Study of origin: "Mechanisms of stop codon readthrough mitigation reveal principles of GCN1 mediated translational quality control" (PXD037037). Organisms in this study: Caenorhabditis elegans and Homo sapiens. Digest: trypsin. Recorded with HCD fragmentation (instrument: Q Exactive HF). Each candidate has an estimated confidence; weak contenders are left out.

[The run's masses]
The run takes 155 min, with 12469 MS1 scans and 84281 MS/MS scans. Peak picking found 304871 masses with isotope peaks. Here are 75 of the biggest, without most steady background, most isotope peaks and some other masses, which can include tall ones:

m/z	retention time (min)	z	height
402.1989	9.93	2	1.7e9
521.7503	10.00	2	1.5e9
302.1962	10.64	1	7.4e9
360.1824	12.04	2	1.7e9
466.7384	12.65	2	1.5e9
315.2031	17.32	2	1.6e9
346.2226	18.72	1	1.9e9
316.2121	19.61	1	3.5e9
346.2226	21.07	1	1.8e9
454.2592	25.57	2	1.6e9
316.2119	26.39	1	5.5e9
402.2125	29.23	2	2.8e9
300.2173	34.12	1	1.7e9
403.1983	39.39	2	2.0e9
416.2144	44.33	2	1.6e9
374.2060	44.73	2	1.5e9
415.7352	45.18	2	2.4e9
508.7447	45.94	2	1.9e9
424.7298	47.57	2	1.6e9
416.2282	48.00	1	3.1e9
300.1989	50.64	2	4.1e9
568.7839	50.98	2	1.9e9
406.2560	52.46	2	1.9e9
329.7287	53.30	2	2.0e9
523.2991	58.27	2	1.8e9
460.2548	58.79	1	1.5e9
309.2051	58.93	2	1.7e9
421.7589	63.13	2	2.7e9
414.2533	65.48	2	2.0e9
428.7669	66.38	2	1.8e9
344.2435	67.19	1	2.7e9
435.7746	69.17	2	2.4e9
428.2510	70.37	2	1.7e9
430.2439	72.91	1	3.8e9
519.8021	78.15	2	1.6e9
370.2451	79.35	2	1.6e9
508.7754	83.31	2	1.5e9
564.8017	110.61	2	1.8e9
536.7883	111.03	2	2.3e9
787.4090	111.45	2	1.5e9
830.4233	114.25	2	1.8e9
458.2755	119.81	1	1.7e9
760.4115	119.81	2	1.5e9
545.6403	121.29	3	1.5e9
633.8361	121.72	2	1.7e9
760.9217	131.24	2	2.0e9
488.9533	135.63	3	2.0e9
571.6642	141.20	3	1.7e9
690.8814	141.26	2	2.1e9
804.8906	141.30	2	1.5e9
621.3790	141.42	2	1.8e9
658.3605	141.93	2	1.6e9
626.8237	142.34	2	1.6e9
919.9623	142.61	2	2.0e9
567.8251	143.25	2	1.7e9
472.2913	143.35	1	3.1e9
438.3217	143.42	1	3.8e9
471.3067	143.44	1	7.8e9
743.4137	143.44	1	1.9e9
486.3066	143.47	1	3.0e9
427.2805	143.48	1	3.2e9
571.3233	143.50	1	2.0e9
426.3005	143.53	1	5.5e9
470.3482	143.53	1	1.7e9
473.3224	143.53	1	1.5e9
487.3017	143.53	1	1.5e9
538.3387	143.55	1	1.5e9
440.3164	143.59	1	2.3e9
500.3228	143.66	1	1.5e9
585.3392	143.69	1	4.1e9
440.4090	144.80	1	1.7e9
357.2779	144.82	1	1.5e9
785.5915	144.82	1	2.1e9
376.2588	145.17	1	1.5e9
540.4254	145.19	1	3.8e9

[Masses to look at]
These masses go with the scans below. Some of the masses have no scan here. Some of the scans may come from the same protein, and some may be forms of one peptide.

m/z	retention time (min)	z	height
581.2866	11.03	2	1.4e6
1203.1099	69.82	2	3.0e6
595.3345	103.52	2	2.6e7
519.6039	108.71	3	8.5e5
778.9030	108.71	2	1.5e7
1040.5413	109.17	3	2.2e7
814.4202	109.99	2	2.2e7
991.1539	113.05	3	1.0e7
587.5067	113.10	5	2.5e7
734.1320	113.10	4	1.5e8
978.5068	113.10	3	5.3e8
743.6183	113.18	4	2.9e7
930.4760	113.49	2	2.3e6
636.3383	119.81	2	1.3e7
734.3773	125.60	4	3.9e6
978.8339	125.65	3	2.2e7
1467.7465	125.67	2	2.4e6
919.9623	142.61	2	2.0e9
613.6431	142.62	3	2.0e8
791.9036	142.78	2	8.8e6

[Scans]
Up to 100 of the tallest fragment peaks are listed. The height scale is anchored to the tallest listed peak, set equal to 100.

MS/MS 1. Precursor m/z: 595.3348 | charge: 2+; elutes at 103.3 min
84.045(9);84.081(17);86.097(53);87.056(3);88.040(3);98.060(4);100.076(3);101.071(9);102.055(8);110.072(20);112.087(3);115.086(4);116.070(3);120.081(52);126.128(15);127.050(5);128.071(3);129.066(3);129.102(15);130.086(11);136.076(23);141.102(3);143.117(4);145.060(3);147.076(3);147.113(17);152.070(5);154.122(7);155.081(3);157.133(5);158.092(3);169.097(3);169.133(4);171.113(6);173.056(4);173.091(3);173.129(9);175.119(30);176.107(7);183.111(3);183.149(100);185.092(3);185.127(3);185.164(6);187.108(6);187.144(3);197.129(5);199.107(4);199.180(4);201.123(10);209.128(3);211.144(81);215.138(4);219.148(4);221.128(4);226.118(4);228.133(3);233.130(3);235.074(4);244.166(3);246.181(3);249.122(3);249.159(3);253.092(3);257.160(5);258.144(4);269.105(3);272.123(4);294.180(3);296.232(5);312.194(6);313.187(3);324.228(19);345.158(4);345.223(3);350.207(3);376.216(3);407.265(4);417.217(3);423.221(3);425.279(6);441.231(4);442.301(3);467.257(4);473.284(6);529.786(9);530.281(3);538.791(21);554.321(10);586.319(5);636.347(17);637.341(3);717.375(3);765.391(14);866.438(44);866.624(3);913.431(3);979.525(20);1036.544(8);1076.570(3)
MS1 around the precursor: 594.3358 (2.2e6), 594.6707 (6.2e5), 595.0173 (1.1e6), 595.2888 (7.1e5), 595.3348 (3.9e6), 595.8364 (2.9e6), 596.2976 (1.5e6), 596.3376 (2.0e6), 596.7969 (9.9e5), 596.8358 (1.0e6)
Call: unknown

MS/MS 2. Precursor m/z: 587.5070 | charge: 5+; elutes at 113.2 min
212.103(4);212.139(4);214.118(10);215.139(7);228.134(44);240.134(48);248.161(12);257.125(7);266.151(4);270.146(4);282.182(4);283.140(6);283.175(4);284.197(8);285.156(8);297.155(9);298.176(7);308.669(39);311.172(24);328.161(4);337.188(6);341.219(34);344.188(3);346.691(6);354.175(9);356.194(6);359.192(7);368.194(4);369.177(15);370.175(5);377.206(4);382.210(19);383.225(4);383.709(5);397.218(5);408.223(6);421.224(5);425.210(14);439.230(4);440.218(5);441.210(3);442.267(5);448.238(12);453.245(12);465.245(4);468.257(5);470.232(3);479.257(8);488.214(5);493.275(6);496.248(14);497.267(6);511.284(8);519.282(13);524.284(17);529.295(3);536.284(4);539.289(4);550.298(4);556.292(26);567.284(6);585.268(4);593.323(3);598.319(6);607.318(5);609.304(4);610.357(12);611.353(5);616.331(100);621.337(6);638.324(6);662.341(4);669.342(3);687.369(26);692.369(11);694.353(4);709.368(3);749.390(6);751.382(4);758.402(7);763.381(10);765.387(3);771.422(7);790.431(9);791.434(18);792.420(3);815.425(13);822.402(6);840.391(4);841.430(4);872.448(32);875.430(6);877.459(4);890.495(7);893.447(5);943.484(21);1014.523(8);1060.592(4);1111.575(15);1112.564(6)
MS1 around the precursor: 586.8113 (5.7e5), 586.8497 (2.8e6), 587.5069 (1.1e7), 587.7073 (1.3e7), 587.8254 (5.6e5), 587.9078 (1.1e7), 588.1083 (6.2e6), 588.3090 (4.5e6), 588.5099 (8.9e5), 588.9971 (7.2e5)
Call: NLITSVSSGAGSGPAPAAAAAAPAAGGAAPAAETK (probable, 90%)
Protein: Large ribosomal subunit protein P1 (rplp-1, P91913)
Peak identities:
  214.12 int(AAA)
  215.14 int(IT)
  228.13 b2
  240.13 int(APA)
  248.16 y2
  257.13 int(AAGG)
  266.15 int(PAP)
  285.16 int(AAAA)
  297.16 int(PAAG)
  308.67 y6++
  311.17 int(APAA)
  337.19 int(PAPA)
  341.22 b3
  344.19 y7++
  354.18 int(PAAGG)
  359.19 y3-H2O
  369.18 int(PAAE)
  377.21 y3
  382.21 int(PAAAA)
  408.22 int(PAPAA)
  442.27 b4
  448.24 y4
  453.25 int(PAAAAA)
  511.28 b5-H2O
  519.28 y5
  529.30 b5
  556.29 y13++
  598.32 y6-H2O
  610.36 b6-H2O
  616.33 y6
  687.37 y7
  758.40 y8
  815.43 y9
  872.45 y10
  943.48 y11
  1014.52 y12
  1111.58 y13

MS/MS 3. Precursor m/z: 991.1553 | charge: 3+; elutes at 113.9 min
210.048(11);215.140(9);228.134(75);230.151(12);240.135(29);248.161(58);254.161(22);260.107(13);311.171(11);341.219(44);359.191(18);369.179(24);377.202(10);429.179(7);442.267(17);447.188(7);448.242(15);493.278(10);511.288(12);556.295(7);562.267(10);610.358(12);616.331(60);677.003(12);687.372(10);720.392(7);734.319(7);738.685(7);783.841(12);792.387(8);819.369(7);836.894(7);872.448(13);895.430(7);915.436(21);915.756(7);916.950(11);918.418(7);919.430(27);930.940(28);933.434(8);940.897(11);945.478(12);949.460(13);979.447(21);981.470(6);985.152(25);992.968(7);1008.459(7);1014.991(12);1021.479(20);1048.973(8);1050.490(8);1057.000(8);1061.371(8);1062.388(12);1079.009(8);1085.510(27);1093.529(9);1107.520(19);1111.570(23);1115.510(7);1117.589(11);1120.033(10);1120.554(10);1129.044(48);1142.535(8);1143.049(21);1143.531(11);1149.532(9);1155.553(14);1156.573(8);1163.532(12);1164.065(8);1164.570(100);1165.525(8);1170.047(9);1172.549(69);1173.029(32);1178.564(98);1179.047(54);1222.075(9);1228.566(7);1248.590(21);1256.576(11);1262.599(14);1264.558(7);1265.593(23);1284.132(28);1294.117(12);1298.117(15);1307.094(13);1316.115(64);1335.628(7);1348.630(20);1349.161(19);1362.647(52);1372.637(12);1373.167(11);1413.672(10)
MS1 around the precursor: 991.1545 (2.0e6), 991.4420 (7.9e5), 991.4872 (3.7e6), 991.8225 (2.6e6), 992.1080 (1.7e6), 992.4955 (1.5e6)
Call: unknown

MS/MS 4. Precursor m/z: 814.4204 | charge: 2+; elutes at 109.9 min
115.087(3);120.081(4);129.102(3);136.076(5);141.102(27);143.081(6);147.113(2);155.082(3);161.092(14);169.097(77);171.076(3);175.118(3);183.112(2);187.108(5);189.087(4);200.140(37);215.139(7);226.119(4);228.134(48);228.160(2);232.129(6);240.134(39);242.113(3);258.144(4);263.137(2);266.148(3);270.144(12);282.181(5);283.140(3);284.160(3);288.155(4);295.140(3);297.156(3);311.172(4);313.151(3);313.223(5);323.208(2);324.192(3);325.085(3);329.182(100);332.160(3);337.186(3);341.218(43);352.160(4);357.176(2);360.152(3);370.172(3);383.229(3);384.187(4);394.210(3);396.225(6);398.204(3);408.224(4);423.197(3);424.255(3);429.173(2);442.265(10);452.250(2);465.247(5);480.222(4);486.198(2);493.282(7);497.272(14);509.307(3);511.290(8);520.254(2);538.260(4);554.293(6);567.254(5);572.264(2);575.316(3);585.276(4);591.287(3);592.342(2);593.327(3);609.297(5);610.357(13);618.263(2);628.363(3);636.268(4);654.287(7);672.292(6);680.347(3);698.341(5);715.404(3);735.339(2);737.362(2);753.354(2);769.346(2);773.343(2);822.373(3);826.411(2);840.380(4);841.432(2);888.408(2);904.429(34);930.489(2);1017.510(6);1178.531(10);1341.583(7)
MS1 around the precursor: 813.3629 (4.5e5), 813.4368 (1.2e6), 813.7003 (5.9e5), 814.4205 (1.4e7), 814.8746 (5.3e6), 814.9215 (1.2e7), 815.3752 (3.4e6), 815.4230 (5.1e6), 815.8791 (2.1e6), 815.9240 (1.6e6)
Against scan 2, this peptide measures about 1305.67 Da lighter. Shared peaks include scan 2's b2, b3 and b4.
Call: NLITSVSSGAGSGPAPAAA (secure, 99%)
Protein: Large ribosomal subunit protein P1 (rplp-1, P91913)
Peak identities:
  141.10 int(PA-CO)
  143.08 y2-H2O
  155.08 int(GP)
  161.09 y2
  169.10 int(PA)
  171.08 int(TS-H2O)
  187.11 int(SV)
  189.09 int(TS)
  200.14 a2
  215.14 int(IT)
  226.12 int(GPA)
  228.13 b2
  232.13 y3
  240.13 int(APA)
  242.11 int(SGP)
  266.15 int(PAP)
  270.14 int(TSV-H2O)
  288.16 int(TSV)
  311.17 y4-H2O
  313.15 int(SGPA)
  313.22 a3
  323.21 b3-H2O
  324.19 b3-NH3
  329.18 y4
  337.19 int(PAPA)
  341.22 b3
  408.22 int(PAPAA)
  424.26 b4-H2O
  442.27 b4
  497.27 y6
  511.29 b5-H2O
  554.29 y7
  610.36 b6-H2O
  628.36 b6
  698.34 y9
  715.40 b7
  826.41 y11
  930.49 b10

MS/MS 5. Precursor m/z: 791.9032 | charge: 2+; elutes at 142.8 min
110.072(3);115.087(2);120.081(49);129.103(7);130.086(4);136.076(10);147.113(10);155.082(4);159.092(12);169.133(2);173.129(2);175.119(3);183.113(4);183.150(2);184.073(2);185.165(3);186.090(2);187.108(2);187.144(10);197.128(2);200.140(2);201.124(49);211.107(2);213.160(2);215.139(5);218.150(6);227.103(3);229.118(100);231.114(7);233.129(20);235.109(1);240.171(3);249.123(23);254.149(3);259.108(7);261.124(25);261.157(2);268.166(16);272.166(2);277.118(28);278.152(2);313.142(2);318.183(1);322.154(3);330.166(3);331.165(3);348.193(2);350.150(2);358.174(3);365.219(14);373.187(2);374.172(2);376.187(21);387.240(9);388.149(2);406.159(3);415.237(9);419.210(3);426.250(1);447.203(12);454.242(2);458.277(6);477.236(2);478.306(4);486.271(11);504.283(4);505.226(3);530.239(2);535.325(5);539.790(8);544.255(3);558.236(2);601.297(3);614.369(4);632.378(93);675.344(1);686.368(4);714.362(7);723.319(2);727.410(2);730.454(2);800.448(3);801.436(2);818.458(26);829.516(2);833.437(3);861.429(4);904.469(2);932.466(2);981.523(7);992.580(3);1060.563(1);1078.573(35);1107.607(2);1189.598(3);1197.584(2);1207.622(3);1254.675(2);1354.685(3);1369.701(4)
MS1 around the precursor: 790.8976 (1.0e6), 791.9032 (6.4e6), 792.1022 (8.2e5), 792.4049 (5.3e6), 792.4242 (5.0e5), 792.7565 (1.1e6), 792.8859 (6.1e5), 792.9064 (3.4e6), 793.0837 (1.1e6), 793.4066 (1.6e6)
Call: VEFEPYWPGLFAK (secure, 99%)
Protein: Large ribosomal subunit protein P1 (rplp-1, P91913)
Peak identities:
  120.08 imm. F
  129.10 y1-H2O
  130.09 y1-NH3
  136.08 imm. Y
  147.11 y1
  155.08 int(PG)
  159.09 imm. W
  200.14 y2-H2O
  201.12 a2
  211.11 b2-H2O
  218.15 y2
  227.10 int(EP)
  229.12 b2
  233.13 int(PY-CO)
  249.12 int(EF-CO)
  259.11 int(EF-H2O)
  261.12 int(PY)
  268.17 int(PGL)
  277.12 int(EF)
  318.18 int(GLF)
  322.15 int(YW-CO)
  348.19 a3
  350.15 int(YW)
  358.17 b3-H2O
  365.22 y3
  374.17 int(FEP)
  376.19 b3
  388.15 int(EFE-H2O)
  406.16 int(EFE)
  415.24 int(PGLF)
  447.20 int(PYW)
  454.24 int(WPGL)
  477.24 a4
  478.31 y4
  486.27 int(PGLFA)
  505.23 b4
  535.33 y5
  539.79 y9++
  544.26 int(PYWP)
  632.38 y6
  714.36 int(PYWPGL)
  801.44 y7-NH3
  818.46 y7
  981.52 y8
  1078.57 y9
  1189.60 y10-H2O
  1207.62 y10
  1354.69 y11

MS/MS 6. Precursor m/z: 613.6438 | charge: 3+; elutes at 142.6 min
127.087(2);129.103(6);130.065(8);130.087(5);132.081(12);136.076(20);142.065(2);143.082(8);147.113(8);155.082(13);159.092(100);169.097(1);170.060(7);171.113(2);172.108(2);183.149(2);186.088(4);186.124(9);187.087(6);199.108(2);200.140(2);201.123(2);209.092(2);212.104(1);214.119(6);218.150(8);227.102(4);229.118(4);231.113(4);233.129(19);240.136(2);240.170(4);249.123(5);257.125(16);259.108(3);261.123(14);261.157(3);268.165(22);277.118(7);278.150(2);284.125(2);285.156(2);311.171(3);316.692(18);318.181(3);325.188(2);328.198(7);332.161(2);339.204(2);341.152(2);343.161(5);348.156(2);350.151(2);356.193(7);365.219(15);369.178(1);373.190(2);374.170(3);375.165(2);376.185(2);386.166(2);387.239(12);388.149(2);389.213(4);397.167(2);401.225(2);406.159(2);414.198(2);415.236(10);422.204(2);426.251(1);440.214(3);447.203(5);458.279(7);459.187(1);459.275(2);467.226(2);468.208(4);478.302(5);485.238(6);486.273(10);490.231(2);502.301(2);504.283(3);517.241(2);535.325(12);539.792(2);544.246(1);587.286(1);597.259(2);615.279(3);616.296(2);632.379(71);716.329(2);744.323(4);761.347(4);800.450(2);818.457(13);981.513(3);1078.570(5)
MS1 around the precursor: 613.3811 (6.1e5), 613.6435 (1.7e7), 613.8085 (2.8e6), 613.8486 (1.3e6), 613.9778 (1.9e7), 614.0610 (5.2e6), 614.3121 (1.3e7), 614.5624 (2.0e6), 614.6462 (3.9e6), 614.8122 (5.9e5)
Compared with scan 5, this peptide measures about 256.12 Da heavier. The peaks in common include that scan's y3, y4, y5, y6, y7, y8, y9 and y9++. Moved by the same mass: scan 5's b2 to 485.24 (b5 here), b4 to 761.35 (b7 here).
Call: AANVEFEPYWPGLFAK (secure, 99%)
Protein: Large ribosomal subunit protein P1 (rplp-1, P91913)
Peak identities:
  127.09 int(PG-CO)
  129.10 y1-H2O
  130.09 y1-NH3
  136.08 imm. Y
  143.08 b2
  147.11 y1
  155.08 int(PG)
  159.09 imm. W
  171.11 int(GL)
  186.09 int(AN)
  186.12 int(NV-CO)
  199.11 int(EP-CO)
  200.14 y2-H2O
  201.12 y2-NH3
  209.09 int(EP-H2O)
  214.12 int(NV)
  218.15 y2
  227.10 int(EP)
  229.12 int(VE)
  233.13 int(PY-CO)
  249.12 int(EF-CO)
  257.13 b3
  259.11 int(EF-H2O)
  261.12 int(PY)
  268.17 y5++
  277.12 int(EF)
  285.16 int(ANV)
  316.69 y6++
  318.18 int(GLF)
  328.20 a4
  343.16 int(NVE)
  350.15 int(YW)
  356.19 b4
  365.22 y3
  374.17 int(FEP)
  376.19 int(VEF)
  388.15 int(EFE-H2O)
  406.16 int(EFE)
  414.20 int(ANVE)
  415.24 int(PGLF)
  447.20 int(PYW)
  467.23 b5-H2O
  468.21 b5-NH3
  478.30 y4
  485.24 b5
  486.27 int(PGLFA)
  490.23 int(NVEF)
  535.33 y5
  539.79 y9++
  615.28 b6-NH3
  632.38 y6
  744.32 b7-NH3
  761.35 b7
  818.46 y7
  981.51 y8
  1078.57 y9

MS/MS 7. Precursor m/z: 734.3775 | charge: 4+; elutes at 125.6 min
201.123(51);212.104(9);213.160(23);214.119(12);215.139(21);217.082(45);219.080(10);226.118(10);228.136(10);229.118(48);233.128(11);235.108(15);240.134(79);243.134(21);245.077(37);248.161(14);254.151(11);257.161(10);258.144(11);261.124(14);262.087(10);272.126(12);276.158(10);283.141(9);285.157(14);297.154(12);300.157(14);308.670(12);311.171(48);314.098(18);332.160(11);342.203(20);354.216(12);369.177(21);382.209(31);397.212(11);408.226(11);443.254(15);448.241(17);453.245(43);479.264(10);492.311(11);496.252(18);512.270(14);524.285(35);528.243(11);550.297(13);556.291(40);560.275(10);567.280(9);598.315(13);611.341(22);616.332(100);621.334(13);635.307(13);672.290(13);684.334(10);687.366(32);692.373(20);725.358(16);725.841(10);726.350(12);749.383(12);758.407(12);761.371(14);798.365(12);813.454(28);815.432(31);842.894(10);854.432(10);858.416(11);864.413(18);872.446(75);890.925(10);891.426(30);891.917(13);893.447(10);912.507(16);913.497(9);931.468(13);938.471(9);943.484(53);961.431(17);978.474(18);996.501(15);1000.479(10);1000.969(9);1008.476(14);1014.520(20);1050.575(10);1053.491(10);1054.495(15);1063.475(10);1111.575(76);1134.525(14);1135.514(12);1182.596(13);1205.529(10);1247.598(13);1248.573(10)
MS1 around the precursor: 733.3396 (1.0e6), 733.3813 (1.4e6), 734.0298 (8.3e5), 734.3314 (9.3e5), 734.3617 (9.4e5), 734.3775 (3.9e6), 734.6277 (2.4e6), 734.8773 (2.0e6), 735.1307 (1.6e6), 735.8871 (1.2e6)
Compared with scan 2, this peptide measures about 0.98 Da heavier. The peaks in common include that scan's y7, y8, y9, y10, y11, y12, y13 and y13++. Moved by the same mass: scan 2's b2 to 229.12, b3 to 342.20, b4 to 443.25.
Call: N[Deamidated]LITSVSSGAGSGPAPAAAAAAPAAGGAAPAAETK (probable, 90%)
Protein: Large ribosomal subunit protein P1 (rplp-1, P91913)
Peak identities:
  201.12 a2
  214.12 int(AAA)
  226.12 int(GPA)
  229.12 b2
  240.13 int(APA)
  248.16 y2
  272.13 int(AAE)
  285.16 int(AAAA)
  297.15 int(PAAG)
  300.16 y6-NH3++
  308.67 y6++
  311.17 int(APAA)
  342.20 b3
  369.18 int(PAAE)
  382.21 int(PAAAA)
  408.23 int(PAPAA)
  443.25 b4
  448.24 y4
  453.25 int(PAAAAA)
  479.26 int(PAPAAA)
  512.27 b5-H2O
  556.29 y13++
  598.32 y6-H2O
  611.34 b6-H2O
  616.33 y6
  687.37 y7
  758.41 y8
  815.43 y9
  854.43 y10-H2O
  872.45 y10
  931.47 b10
  943.48 y11
  996.50 y12-H2O
  1014.52 y12
  1111.58 y13

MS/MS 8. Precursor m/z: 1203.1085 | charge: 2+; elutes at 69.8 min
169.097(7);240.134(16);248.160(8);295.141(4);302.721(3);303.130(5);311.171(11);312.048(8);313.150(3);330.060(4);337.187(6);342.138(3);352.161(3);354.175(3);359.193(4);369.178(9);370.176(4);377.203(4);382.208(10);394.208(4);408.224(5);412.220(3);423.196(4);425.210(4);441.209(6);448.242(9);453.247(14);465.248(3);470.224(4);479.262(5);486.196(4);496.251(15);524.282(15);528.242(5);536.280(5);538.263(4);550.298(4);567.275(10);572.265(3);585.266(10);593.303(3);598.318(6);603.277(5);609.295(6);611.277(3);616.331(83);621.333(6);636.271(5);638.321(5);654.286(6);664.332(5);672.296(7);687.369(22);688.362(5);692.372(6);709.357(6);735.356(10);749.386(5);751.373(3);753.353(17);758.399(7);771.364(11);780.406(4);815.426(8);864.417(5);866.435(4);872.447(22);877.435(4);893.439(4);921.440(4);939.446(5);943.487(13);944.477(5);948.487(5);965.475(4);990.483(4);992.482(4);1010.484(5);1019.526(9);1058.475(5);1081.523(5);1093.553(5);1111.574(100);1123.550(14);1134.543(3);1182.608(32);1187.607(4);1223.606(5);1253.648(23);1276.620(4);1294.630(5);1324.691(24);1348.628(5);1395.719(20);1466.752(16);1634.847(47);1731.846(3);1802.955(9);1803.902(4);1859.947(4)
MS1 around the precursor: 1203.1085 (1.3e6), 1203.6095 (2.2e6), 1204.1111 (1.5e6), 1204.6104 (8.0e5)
Relative to scan 2, the neutral mass is about 528.30 Da lighter. Shared peaks include that scan's y4, y6, y7, y8, y9, y10, y11 and y13.
Call: VSSGAGSGPAPAAAAAAPAAGGAAPAAETK (secure, 99%)
Protein: Large ribosomal subunit protein P1 (rplp-1, P91913)
Peak identities:
  169.10 b2-H2O
  240.13 int(APA)
  248.16 y2
  303.13 int(SSGA)
  311.17 int(APAA)
  313.15 b4-H2O
  337.19 int(PAPA)
  354.18 int(PAAGG)
  359.19 y3-H2O
  369.18 int(PAAE)
  377.20 y3
  382.21 int(PAAAA)
  408.22 int(PAPAA)
  441.21 b6-H2O
  448.24 y4
  453.25 int(PAAAAA)
  470.22 int(PAAET)
  479.26 int(PAPAAA)
  528.24 b7-H2O
  585.27 b8-H2O
  598.32 y6-H2O
  603.28 b8
  616.33 y6
  687.37 y7
  753.35 b10-H2O
  758.40 y8
  771.36 b10
  815.43 y9
  872.45 y10
  921.44 b12-H2O
  939.45 b12
  943.49 y11
  965.48 y24-NH3++
  992.48 b13-H2O
  1010.48 b13
  1081.52 b14
  1093.55 y13-H2O
  1111.57 y13
  1134.54 b15-H2O
  1182.61 y14
  1223.61 b16
  1253.65 y15
  1276.62 b17-H2O
  1294.63 b17
  1324.69 y16
  1395.72 y17
  1466.75 y18
  1634.85 y20
  1802.96 y22
  1859.95 y23

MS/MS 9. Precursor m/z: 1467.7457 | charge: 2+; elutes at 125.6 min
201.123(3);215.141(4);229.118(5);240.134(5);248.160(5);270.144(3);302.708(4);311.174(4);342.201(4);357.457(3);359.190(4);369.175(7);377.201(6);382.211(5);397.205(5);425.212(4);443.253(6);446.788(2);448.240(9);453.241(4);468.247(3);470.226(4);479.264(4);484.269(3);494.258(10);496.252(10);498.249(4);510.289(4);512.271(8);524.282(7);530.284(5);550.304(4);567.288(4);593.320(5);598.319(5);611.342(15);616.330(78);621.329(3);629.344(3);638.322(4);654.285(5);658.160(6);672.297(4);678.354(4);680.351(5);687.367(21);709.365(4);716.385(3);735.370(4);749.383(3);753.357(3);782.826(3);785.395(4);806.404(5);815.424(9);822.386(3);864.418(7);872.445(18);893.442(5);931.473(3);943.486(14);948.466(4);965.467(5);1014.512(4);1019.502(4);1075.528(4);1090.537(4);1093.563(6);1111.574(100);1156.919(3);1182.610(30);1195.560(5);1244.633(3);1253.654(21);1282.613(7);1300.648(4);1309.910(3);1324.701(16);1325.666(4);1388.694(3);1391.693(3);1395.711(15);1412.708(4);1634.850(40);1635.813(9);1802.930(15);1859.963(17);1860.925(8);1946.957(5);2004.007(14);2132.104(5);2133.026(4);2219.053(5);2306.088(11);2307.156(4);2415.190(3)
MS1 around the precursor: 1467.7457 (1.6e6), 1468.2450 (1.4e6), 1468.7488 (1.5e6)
Same neutral mass as scan 7, at another charge and at about the same time. Recurring here: scan 7's y4, y6, y7, y9, y10, y11, y12 and y13.
Call: N[Deamidated]LITSVSSGAGSGPAPAAAAAAPAAGGAAPAAETK (secure, 98%)
Protein: Large ribosomal subunit protein P1 (rplp-1, P91913)
Peak identities:
  201.12 a2
  215.14 int(IT)
  229.12 b2
  240.13 int(APA)
  248.16 y2
  311.17 int(APAA)
  342.20 b3
  359.19 y3-H2O
  369.18 int(PAAE)
  377.20 y3
  382.21 int(PAAAA)
  425.21 int(PAAGGA)
  443.25 b4
  448.24 y4
  470.23 int(PAAET)
  479.26 int(PAPAAA)
  512.27 b5-H2O
  530.28 b5
  598.32 y6-H2O
  611.34 b6-H2O
  616.33 y6
  629.34 b6
  687.37 y7
  716.39 b7
  785.40 b8-H2O
  815.42 y9
  872.45 y10
  931.47 b10
  943.49 y11
  1014.51 y12
  1075.53 b12
  1093.56 y13-H2O
  1111.57 y13
  1182.61 y14
  1253.65 y15
  1282.61 b15-H2O
  1300.65 b15
  1324.70 y16
  1395.71 y17
  1634.85 y20
  1802.93 y22
  1859.96 y23
  2004.01 y25
  2132.10 y27

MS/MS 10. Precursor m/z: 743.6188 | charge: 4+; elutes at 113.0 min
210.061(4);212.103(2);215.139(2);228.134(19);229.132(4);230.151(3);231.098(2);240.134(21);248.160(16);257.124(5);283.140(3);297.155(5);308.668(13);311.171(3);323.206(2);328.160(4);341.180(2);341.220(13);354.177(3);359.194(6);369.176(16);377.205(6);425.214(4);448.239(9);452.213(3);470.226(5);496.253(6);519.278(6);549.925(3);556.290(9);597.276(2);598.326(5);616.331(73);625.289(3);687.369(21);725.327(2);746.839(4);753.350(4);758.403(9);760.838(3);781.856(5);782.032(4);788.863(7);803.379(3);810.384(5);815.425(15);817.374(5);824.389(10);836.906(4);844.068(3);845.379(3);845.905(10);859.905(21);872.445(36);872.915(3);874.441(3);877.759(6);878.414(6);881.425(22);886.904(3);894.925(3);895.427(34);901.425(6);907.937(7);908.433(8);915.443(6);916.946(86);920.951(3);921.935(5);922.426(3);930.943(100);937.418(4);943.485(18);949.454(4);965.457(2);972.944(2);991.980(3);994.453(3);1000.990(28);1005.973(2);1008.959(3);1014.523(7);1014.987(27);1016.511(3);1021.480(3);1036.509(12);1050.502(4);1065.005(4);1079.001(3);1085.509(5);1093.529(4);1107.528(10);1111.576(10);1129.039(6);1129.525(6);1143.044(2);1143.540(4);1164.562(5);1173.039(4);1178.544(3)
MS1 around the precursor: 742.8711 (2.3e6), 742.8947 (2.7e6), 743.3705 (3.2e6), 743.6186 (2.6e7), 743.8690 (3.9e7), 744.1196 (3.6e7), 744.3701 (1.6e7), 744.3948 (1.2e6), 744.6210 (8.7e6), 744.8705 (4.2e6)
Call: unknown

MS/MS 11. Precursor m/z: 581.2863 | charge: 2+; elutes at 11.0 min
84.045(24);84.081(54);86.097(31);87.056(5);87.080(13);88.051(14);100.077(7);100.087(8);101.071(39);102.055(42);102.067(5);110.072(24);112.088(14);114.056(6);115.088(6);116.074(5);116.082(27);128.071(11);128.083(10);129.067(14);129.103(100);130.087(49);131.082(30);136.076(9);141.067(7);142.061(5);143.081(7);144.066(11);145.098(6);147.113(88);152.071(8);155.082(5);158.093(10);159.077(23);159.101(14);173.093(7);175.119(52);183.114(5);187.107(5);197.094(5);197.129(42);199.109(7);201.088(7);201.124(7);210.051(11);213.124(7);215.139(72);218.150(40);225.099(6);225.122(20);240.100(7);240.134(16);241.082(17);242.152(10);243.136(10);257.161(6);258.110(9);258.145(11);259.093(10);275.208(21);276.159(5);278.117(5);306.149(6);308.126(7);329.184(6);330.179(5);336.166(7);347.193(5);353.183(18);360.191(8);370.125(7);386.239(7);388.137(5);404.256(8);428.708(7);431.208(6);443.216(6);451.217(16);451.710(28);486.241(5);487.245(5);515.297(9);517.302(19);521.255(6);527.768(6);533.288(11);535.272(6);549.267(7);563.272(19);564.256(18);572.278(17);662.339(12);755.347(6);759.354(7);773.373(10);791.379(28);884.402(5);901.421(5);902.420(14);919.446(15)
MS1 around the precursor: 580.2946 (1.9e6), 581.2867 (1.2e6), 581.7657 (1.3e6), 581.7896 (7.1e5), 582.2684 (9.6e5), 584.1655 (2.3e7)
Call: ELQEEEEKK (secure, 99%)
Protein: N-alpha-acetyltransferase 16, NatA auxiliary subunit (hpo-29, Q8WTL6)
Peak identities:
  84.05 imm. E-H2O
  84.08 imm. K-NH3
  86.10 imm. L/I
  101.07 imm. Q
  102.06 a1
  129.10 y1-H2O
  130.09 y1-NH3
  147.11 y1
  215.14 a2
  225.12 b2-H2O
  243.14 b2
  258.15 y4-H2O++
  275.21 y2
  353.18 b3-H2O
  370.13 int(EEE-H2O)
  386.24 y3-H2O
  388.14 int(EEE)
  404.26 y3
  451.22 y7-H2O++
  451.71 y7-NH3++
  533.29 y4
  572.28 precursor-H2O++
  662.34 y5
  773.37 y6-H2O
  791.38 y6
  901.42 y7-H2O
  902.42 y7-NH3
  919.45 y7

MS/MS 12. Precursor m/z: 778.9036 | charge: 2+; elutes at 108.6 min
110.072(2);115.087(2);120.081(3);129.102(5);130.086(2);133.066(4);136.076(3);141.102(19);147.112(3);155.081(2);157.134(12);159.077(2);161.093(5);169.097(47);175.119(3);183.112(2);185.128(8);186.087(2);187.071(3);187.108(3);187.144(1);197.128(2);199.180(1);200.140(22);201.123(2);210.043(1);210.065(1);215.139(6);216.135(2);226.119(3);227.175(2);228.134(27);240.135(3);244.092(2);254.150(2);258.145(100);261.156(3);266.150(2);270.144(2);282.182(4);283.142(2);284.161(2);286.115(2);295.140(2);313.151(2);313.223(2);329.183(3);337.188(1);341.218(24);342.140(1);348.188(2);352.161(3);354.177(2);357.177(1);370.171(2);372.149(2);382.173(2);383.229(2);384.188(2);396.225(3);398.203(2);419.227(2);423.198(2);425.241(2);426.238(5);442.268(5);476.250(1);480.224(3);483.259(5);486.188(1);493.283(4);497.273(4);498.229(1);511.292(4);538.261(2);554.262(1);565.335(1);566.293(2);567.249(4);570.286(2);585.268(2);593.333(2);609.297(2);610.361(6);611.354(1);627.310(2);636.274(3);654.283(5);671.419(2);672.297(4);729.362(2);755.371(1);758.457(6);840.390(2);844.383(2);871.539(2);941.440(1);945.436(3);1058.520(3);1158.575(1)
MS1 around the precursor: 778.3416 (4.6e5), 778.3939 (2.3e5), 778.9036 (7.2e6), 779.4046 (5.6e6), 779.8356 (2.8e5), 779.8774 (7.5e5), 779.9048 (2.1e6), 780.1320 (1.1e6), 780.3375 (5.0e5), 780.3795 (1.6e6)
Compared with scan 4, the neutral mass is about 71.03 Da lighter. Shared peaks include that scan's b2, b3, b4 and y2. Moved by the same mass: that scan's y4 to 258.15 (y3 here), y6 to 426.24 (y5 here), y7 to 483.26 (y6 here), y9 to 627.31 (y8 here), y11 to 755.37 (y10 here).
Call: NLITSVSSGAGSGPAPAA (secure, 99%)
Protein: Large ribosomal subunit protein P1 (rplp-1, P91913)
Peak identities:
  141.10 int(PA-CO)
  155.08 int(GP)
  161.09 y2
  169.10 int(PA)
  186.09 int(GAG)
  187.11 int(SV)
  187.14 int(IT-CO)
  197.13 int(IT-H2O)
  199.18 int(LI-CO)
  200.14 a2
  215.14 int(IT)
  226.12 int(GPA)
  227.18 int(LI)
  228.13 b2
  240.14 y3-H2O
  258.15 y3
  266.15 int(PAP)
  313.15 int(SGPA)
  313.22 a3
  329.18 y4
  337.19 int(PAPA)
  341.22 b3
  425.24 b4-NH3
  426.24 y5
  442.27 b4
  483.26 y6
  511.29 b5-H2O
  570.29 y7
  609.30 y8-H2O
  610.36 b6-H2O
  627.31 y8
  755.37 y10

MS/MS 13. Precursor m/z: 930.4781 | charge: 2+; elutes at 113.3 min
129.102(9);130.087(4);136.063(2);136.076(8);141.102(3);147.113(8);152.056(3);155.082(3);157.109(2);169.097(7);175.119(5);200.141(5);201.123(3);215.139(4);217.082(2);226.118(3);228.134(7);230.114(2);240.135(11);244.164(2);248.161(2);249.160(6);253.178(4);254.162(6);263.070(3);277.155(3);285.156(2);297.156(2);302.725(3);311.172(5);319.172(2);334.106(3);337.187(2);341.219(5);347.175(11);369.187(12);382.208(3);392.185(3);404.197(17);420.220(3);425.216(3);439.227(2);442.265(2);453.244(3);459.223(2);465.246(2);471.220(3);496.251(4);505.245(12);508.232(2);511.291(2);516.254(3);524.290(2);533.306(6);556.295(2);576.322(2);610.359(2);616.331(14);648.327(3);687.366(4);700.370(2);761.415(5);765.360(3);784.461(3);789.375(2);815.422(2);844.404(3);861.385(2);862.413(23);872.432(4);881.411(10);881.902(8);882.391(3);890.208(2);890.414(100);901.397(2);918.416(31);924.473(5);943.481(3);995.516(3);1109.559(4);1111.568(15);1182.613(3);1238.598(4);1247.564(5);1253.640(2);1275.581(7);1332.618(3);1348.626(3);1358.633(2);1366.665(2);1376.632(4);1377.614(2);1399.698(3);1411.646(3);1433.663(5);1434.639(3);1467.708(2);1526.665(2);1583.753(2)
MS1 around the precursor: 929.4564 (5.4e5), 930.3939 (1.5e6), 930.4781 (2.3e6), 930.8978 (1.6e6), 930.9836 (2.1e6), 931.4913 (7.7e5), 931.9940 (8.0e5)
Compared with scan 8, this peptide measures about 545.26 Da lighter. Recurring here: that scan's y2, y6, y7, y9, y11, y13, y14 and y15.
Call: GPAPAAAAAAPAAGGAAPAAETK (probable, 90%)
Protein: Large ribosomal subunit protein P1 (rplp-1, P91913)
Peak identities:
  129.10 y1-H2O
  130.09 y1-NH3
  147.11 y1
  155.08 b2
  226.12 b3
  248.16 y2
  465.25 b6
  556.30 y13++
  616.33 y6
  687.37 y7
  815.42 y9
  943.48 y11
  1111.57 y13
  1182.61 y14
  1253.64 y15

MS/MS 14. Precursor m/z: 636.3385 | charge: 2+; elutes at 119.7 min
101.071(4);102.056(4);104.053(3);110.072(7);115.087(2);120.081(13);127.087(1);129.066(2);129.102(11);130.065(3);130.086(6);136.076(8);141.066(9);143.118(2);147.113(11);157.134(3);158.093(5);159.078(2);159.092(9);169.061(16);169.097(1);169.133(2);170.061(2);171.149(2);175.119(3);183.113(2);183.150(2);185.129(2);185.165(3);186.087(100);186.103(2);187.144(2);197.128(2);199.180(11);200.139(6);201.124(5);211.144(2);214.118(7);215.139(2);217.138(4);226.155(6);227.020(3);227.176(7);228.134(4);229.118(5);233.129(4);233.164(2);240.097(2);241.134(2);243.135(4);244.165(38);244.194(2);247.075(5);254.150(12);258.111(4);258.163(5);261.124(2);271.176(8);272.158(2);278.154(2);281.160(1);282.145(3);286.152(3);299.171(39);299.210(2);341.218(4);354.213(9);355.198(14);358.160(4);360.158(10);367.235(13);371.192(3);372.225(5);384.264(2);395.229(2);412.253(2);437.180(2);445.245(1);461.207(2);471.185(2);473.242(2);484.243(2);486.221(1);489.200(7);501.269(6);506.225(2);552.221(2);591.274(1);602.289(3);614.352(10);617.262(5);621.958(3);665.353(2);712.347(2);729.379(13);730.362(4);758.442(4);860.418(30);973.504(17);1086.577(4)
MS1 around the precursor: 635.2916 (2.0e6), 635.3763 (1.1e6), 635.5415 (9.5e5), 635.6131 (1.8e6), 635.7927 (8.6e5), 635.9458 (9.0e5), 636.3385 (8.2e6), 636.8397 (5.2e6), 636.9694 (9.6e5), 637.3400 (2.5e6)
Call: ANLLMDLEQPK (secure, 99%)
Protein: N-alpha-acetyltransferase 16, NatA auxiliary subunit (hpo-29, Q8WTL6)
Peak identities:
  101.07 imm. Q
  102.06 imm. E
  104.05 imm. M
  129.10 y1-H2O
  130.09 y1-NH3
  147.11 y1
  158.09 a2
  169.06 b2-NH3
  186.09 b2
  199.18 int(LL-CO)
  200.14 int(NL-CO)
  201.12 int(DL-CO)
  215.14 int(LE-CO)
  226.16 y2-H2O
  227.18 int(LL)
  228.13 int(NL)
  229.12 int(DL)
  240.10 int(EQ-H2O)
  243.14 int(LE)
  244.17 y2
  247.08 int(MD)
  258.11 int(EQ)
  271.18 a3
  281.16 b3-H2O
  282.15 b3-NH3
  299.17 b3
  341.22 int(NLL)
  354.21 y3-H2O
  355.20 y3-NH3
  358.16 int(DLE)
  360.16 int(LMD)
  371.19 int(LEQ)
  372.23 y3
  384.26 a4
  395.23 b4-NH3
  412.25 b4
  473.24 int(LLMD)
  484.24 y4-NH3
  486.22 int(DLEQ)
  489.20 int(MDLE)
  501.27 y4
  614.35 y5
  712.35 y6-NH3
  729.38 y6
  860.42 y7
  973.50 y8
  1086.58 y9

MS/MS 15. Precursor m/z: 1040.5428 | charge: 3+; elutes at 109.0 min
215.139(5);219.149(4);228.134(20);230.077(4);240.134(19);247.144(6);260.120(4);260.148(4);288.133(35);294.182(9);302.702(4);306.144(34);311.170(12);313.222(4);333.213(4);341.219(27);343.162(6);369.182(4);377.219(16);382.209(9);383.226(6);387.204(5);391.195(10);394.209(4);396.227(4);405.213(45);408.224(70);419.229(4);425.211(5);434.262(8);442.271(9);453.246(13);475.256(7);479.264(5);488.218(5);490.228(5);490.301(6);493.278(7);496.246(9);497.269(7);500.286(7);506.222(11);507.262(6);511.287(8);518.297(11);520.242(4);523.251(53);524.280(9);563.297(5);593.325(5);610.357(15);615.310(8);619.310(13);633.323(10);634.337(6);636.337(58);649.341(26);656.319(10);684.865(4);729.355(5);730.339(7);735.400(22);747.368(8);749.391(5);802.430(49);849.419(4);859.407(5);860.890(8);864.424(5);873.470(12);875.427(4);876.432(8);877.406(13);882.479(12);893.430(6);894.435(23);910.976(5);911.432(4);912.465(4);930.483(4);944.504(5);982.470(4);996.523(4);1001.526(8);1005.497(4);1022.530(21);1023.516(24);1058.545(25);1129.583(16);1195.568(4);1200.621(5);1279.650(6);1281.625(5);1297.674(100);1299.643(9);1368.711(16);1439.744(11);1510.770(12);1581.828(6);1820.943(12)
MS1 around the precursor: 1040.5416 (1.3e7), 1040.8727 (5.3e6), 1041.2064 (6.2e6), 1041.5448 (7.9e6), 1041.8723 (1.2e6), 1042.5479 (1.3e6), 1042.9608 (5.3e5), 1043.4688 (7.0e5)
Relative to scan 2, this peptide measures about 186.11 Da heavier. Recurring here: that scan's b2, b3 and b4. Shifted by that mass: scan 2's y2 to 434.26 (y3 here), y4 to 634.34 (y5 here), y7 to 873.47 (y8 here), y8 to 944.50 (y9 here), y9 to 1001.53 (y10 here).
Call: NLITSVSSGAGSGPAPAAAAAAPAAGGAAPAAETK[Carboxymethyl]K (favoured, 70%)
Protein: Large ribosomal subunit protein P1 (rplp-1, P91913), if the peptide is right
Peak identities:
  228.13 b2
  240.13 int(APA)
  311.17 int(APAA)
  313.22 a3
  333.21 y2
  341.22 b3
  382.21 int(PAAAA)
  408.22 int(PAPAA)
  425.21 int(PAAGGA)
  434.26 y3
  442.27 b4
  453.25 int(PAAAAA)
  479.26 int(PAPAAA)
  511.29 b5-H2O
  563.30 y4
  610.36 b6-H2O
  634.34 y5
  649.34 y14++
  684.87 y15++
  802.43 b8
  873.47 y8
  910.98 y21++
  912.47 b10-H2O
  930.48 b10
  944.50 y9
  1001.53 y10
  1058.55 y11
  1129.58 y12
  1200.62 y13
  1279.65 y14-H2O
  1281.63 b15-H2O
  1297.67 y14
  1299.64 b15
  1368.71 y15
  1439.74 y16
  1510.77 y17
  1581.83 y18
  1820.94 y21

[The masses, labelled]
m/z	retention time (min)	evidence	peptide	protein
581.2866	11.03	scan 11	ELQEEEEKK	hpo-29
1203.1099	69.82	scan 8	VSSGAGSGPAPAAAAAAPAAGGAAPAAETK	rplp-1
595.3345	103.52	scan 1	not assigned	-
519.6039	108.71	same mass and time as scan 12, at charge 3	NLITSVSSGAGSGPAPAA	rplp-1
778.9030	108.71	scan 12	NLITSVSSGAGSGPAPAA	rplp-1
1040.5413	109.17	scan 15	NLITSVSSGAGSGPAPAAAAAAPAAGGAAPAAETK[Carboxymethyl]K (uncertain)	rplp-1, if the peptide is right
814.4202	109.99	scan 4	NLITSVSSGAGSGPAPAAA	rplp-1
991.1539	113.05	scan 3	not assigned	-
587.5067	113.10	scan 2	NLITSVSSGAGSGPAPAAAAAAPAAGGAAPAAETK	rplp-1
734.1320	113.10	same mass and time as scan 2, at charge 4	NLITSVSSGAGSGPAPAAAAAAPAAGGAAPAAETK	rplp-1
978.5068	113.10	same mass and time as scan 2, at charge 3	NLITSVSSGAGSGPAPAAAAAAPAAGGAAPAAETK	rplp-1
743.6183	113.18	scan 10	not assigned	-
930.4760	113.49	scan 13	GPAPAAAAAAPAAGGAAPAAETK	rplp-1
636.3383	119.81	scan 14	ANLLMDLEQPK	hpo-29
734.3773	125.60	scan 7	N[Deamidated]LITSVSSGAGSGPAPAAAAAAPAAGGAAPAAETK	rplp-1
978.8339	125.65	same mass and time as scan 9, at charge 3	N[Deamidated]LITSVSSGAGSGPAPAAAAAAPAAGGAAPAAETK	rplp-1
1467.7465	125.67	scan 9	N[Deamidated]LITSVSSGAGSGPAPAAAAAAPAAGGAAPAAETK	rplp-1
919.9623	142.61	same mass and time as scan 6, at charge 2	AANVEFEPYWPGLFAK	rplp-1
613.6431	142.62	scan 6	AANVEFEPYWPGLFAK	rplp-1
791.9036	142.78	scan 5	VEFEPYWPGLFAK	rplp-1

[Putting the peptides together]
- Scans 2, 4, 5, 6, 7, 8, 9, 12 and 13: 7 peptides of Large ribosomal subunit protein P1 (rplp-1, P91913). These scans cover residues 34-49 and 58-92 of its 111 residues. Scan 15 may belong here too.
- Scans 11 and 14: 2 peptides of N-alpha-acetyltransferase 16, NatA auxiliary subunit (hpo-29, Q8WTL6). These scans cover residues 236-246 and 612-620 of its 852 residues.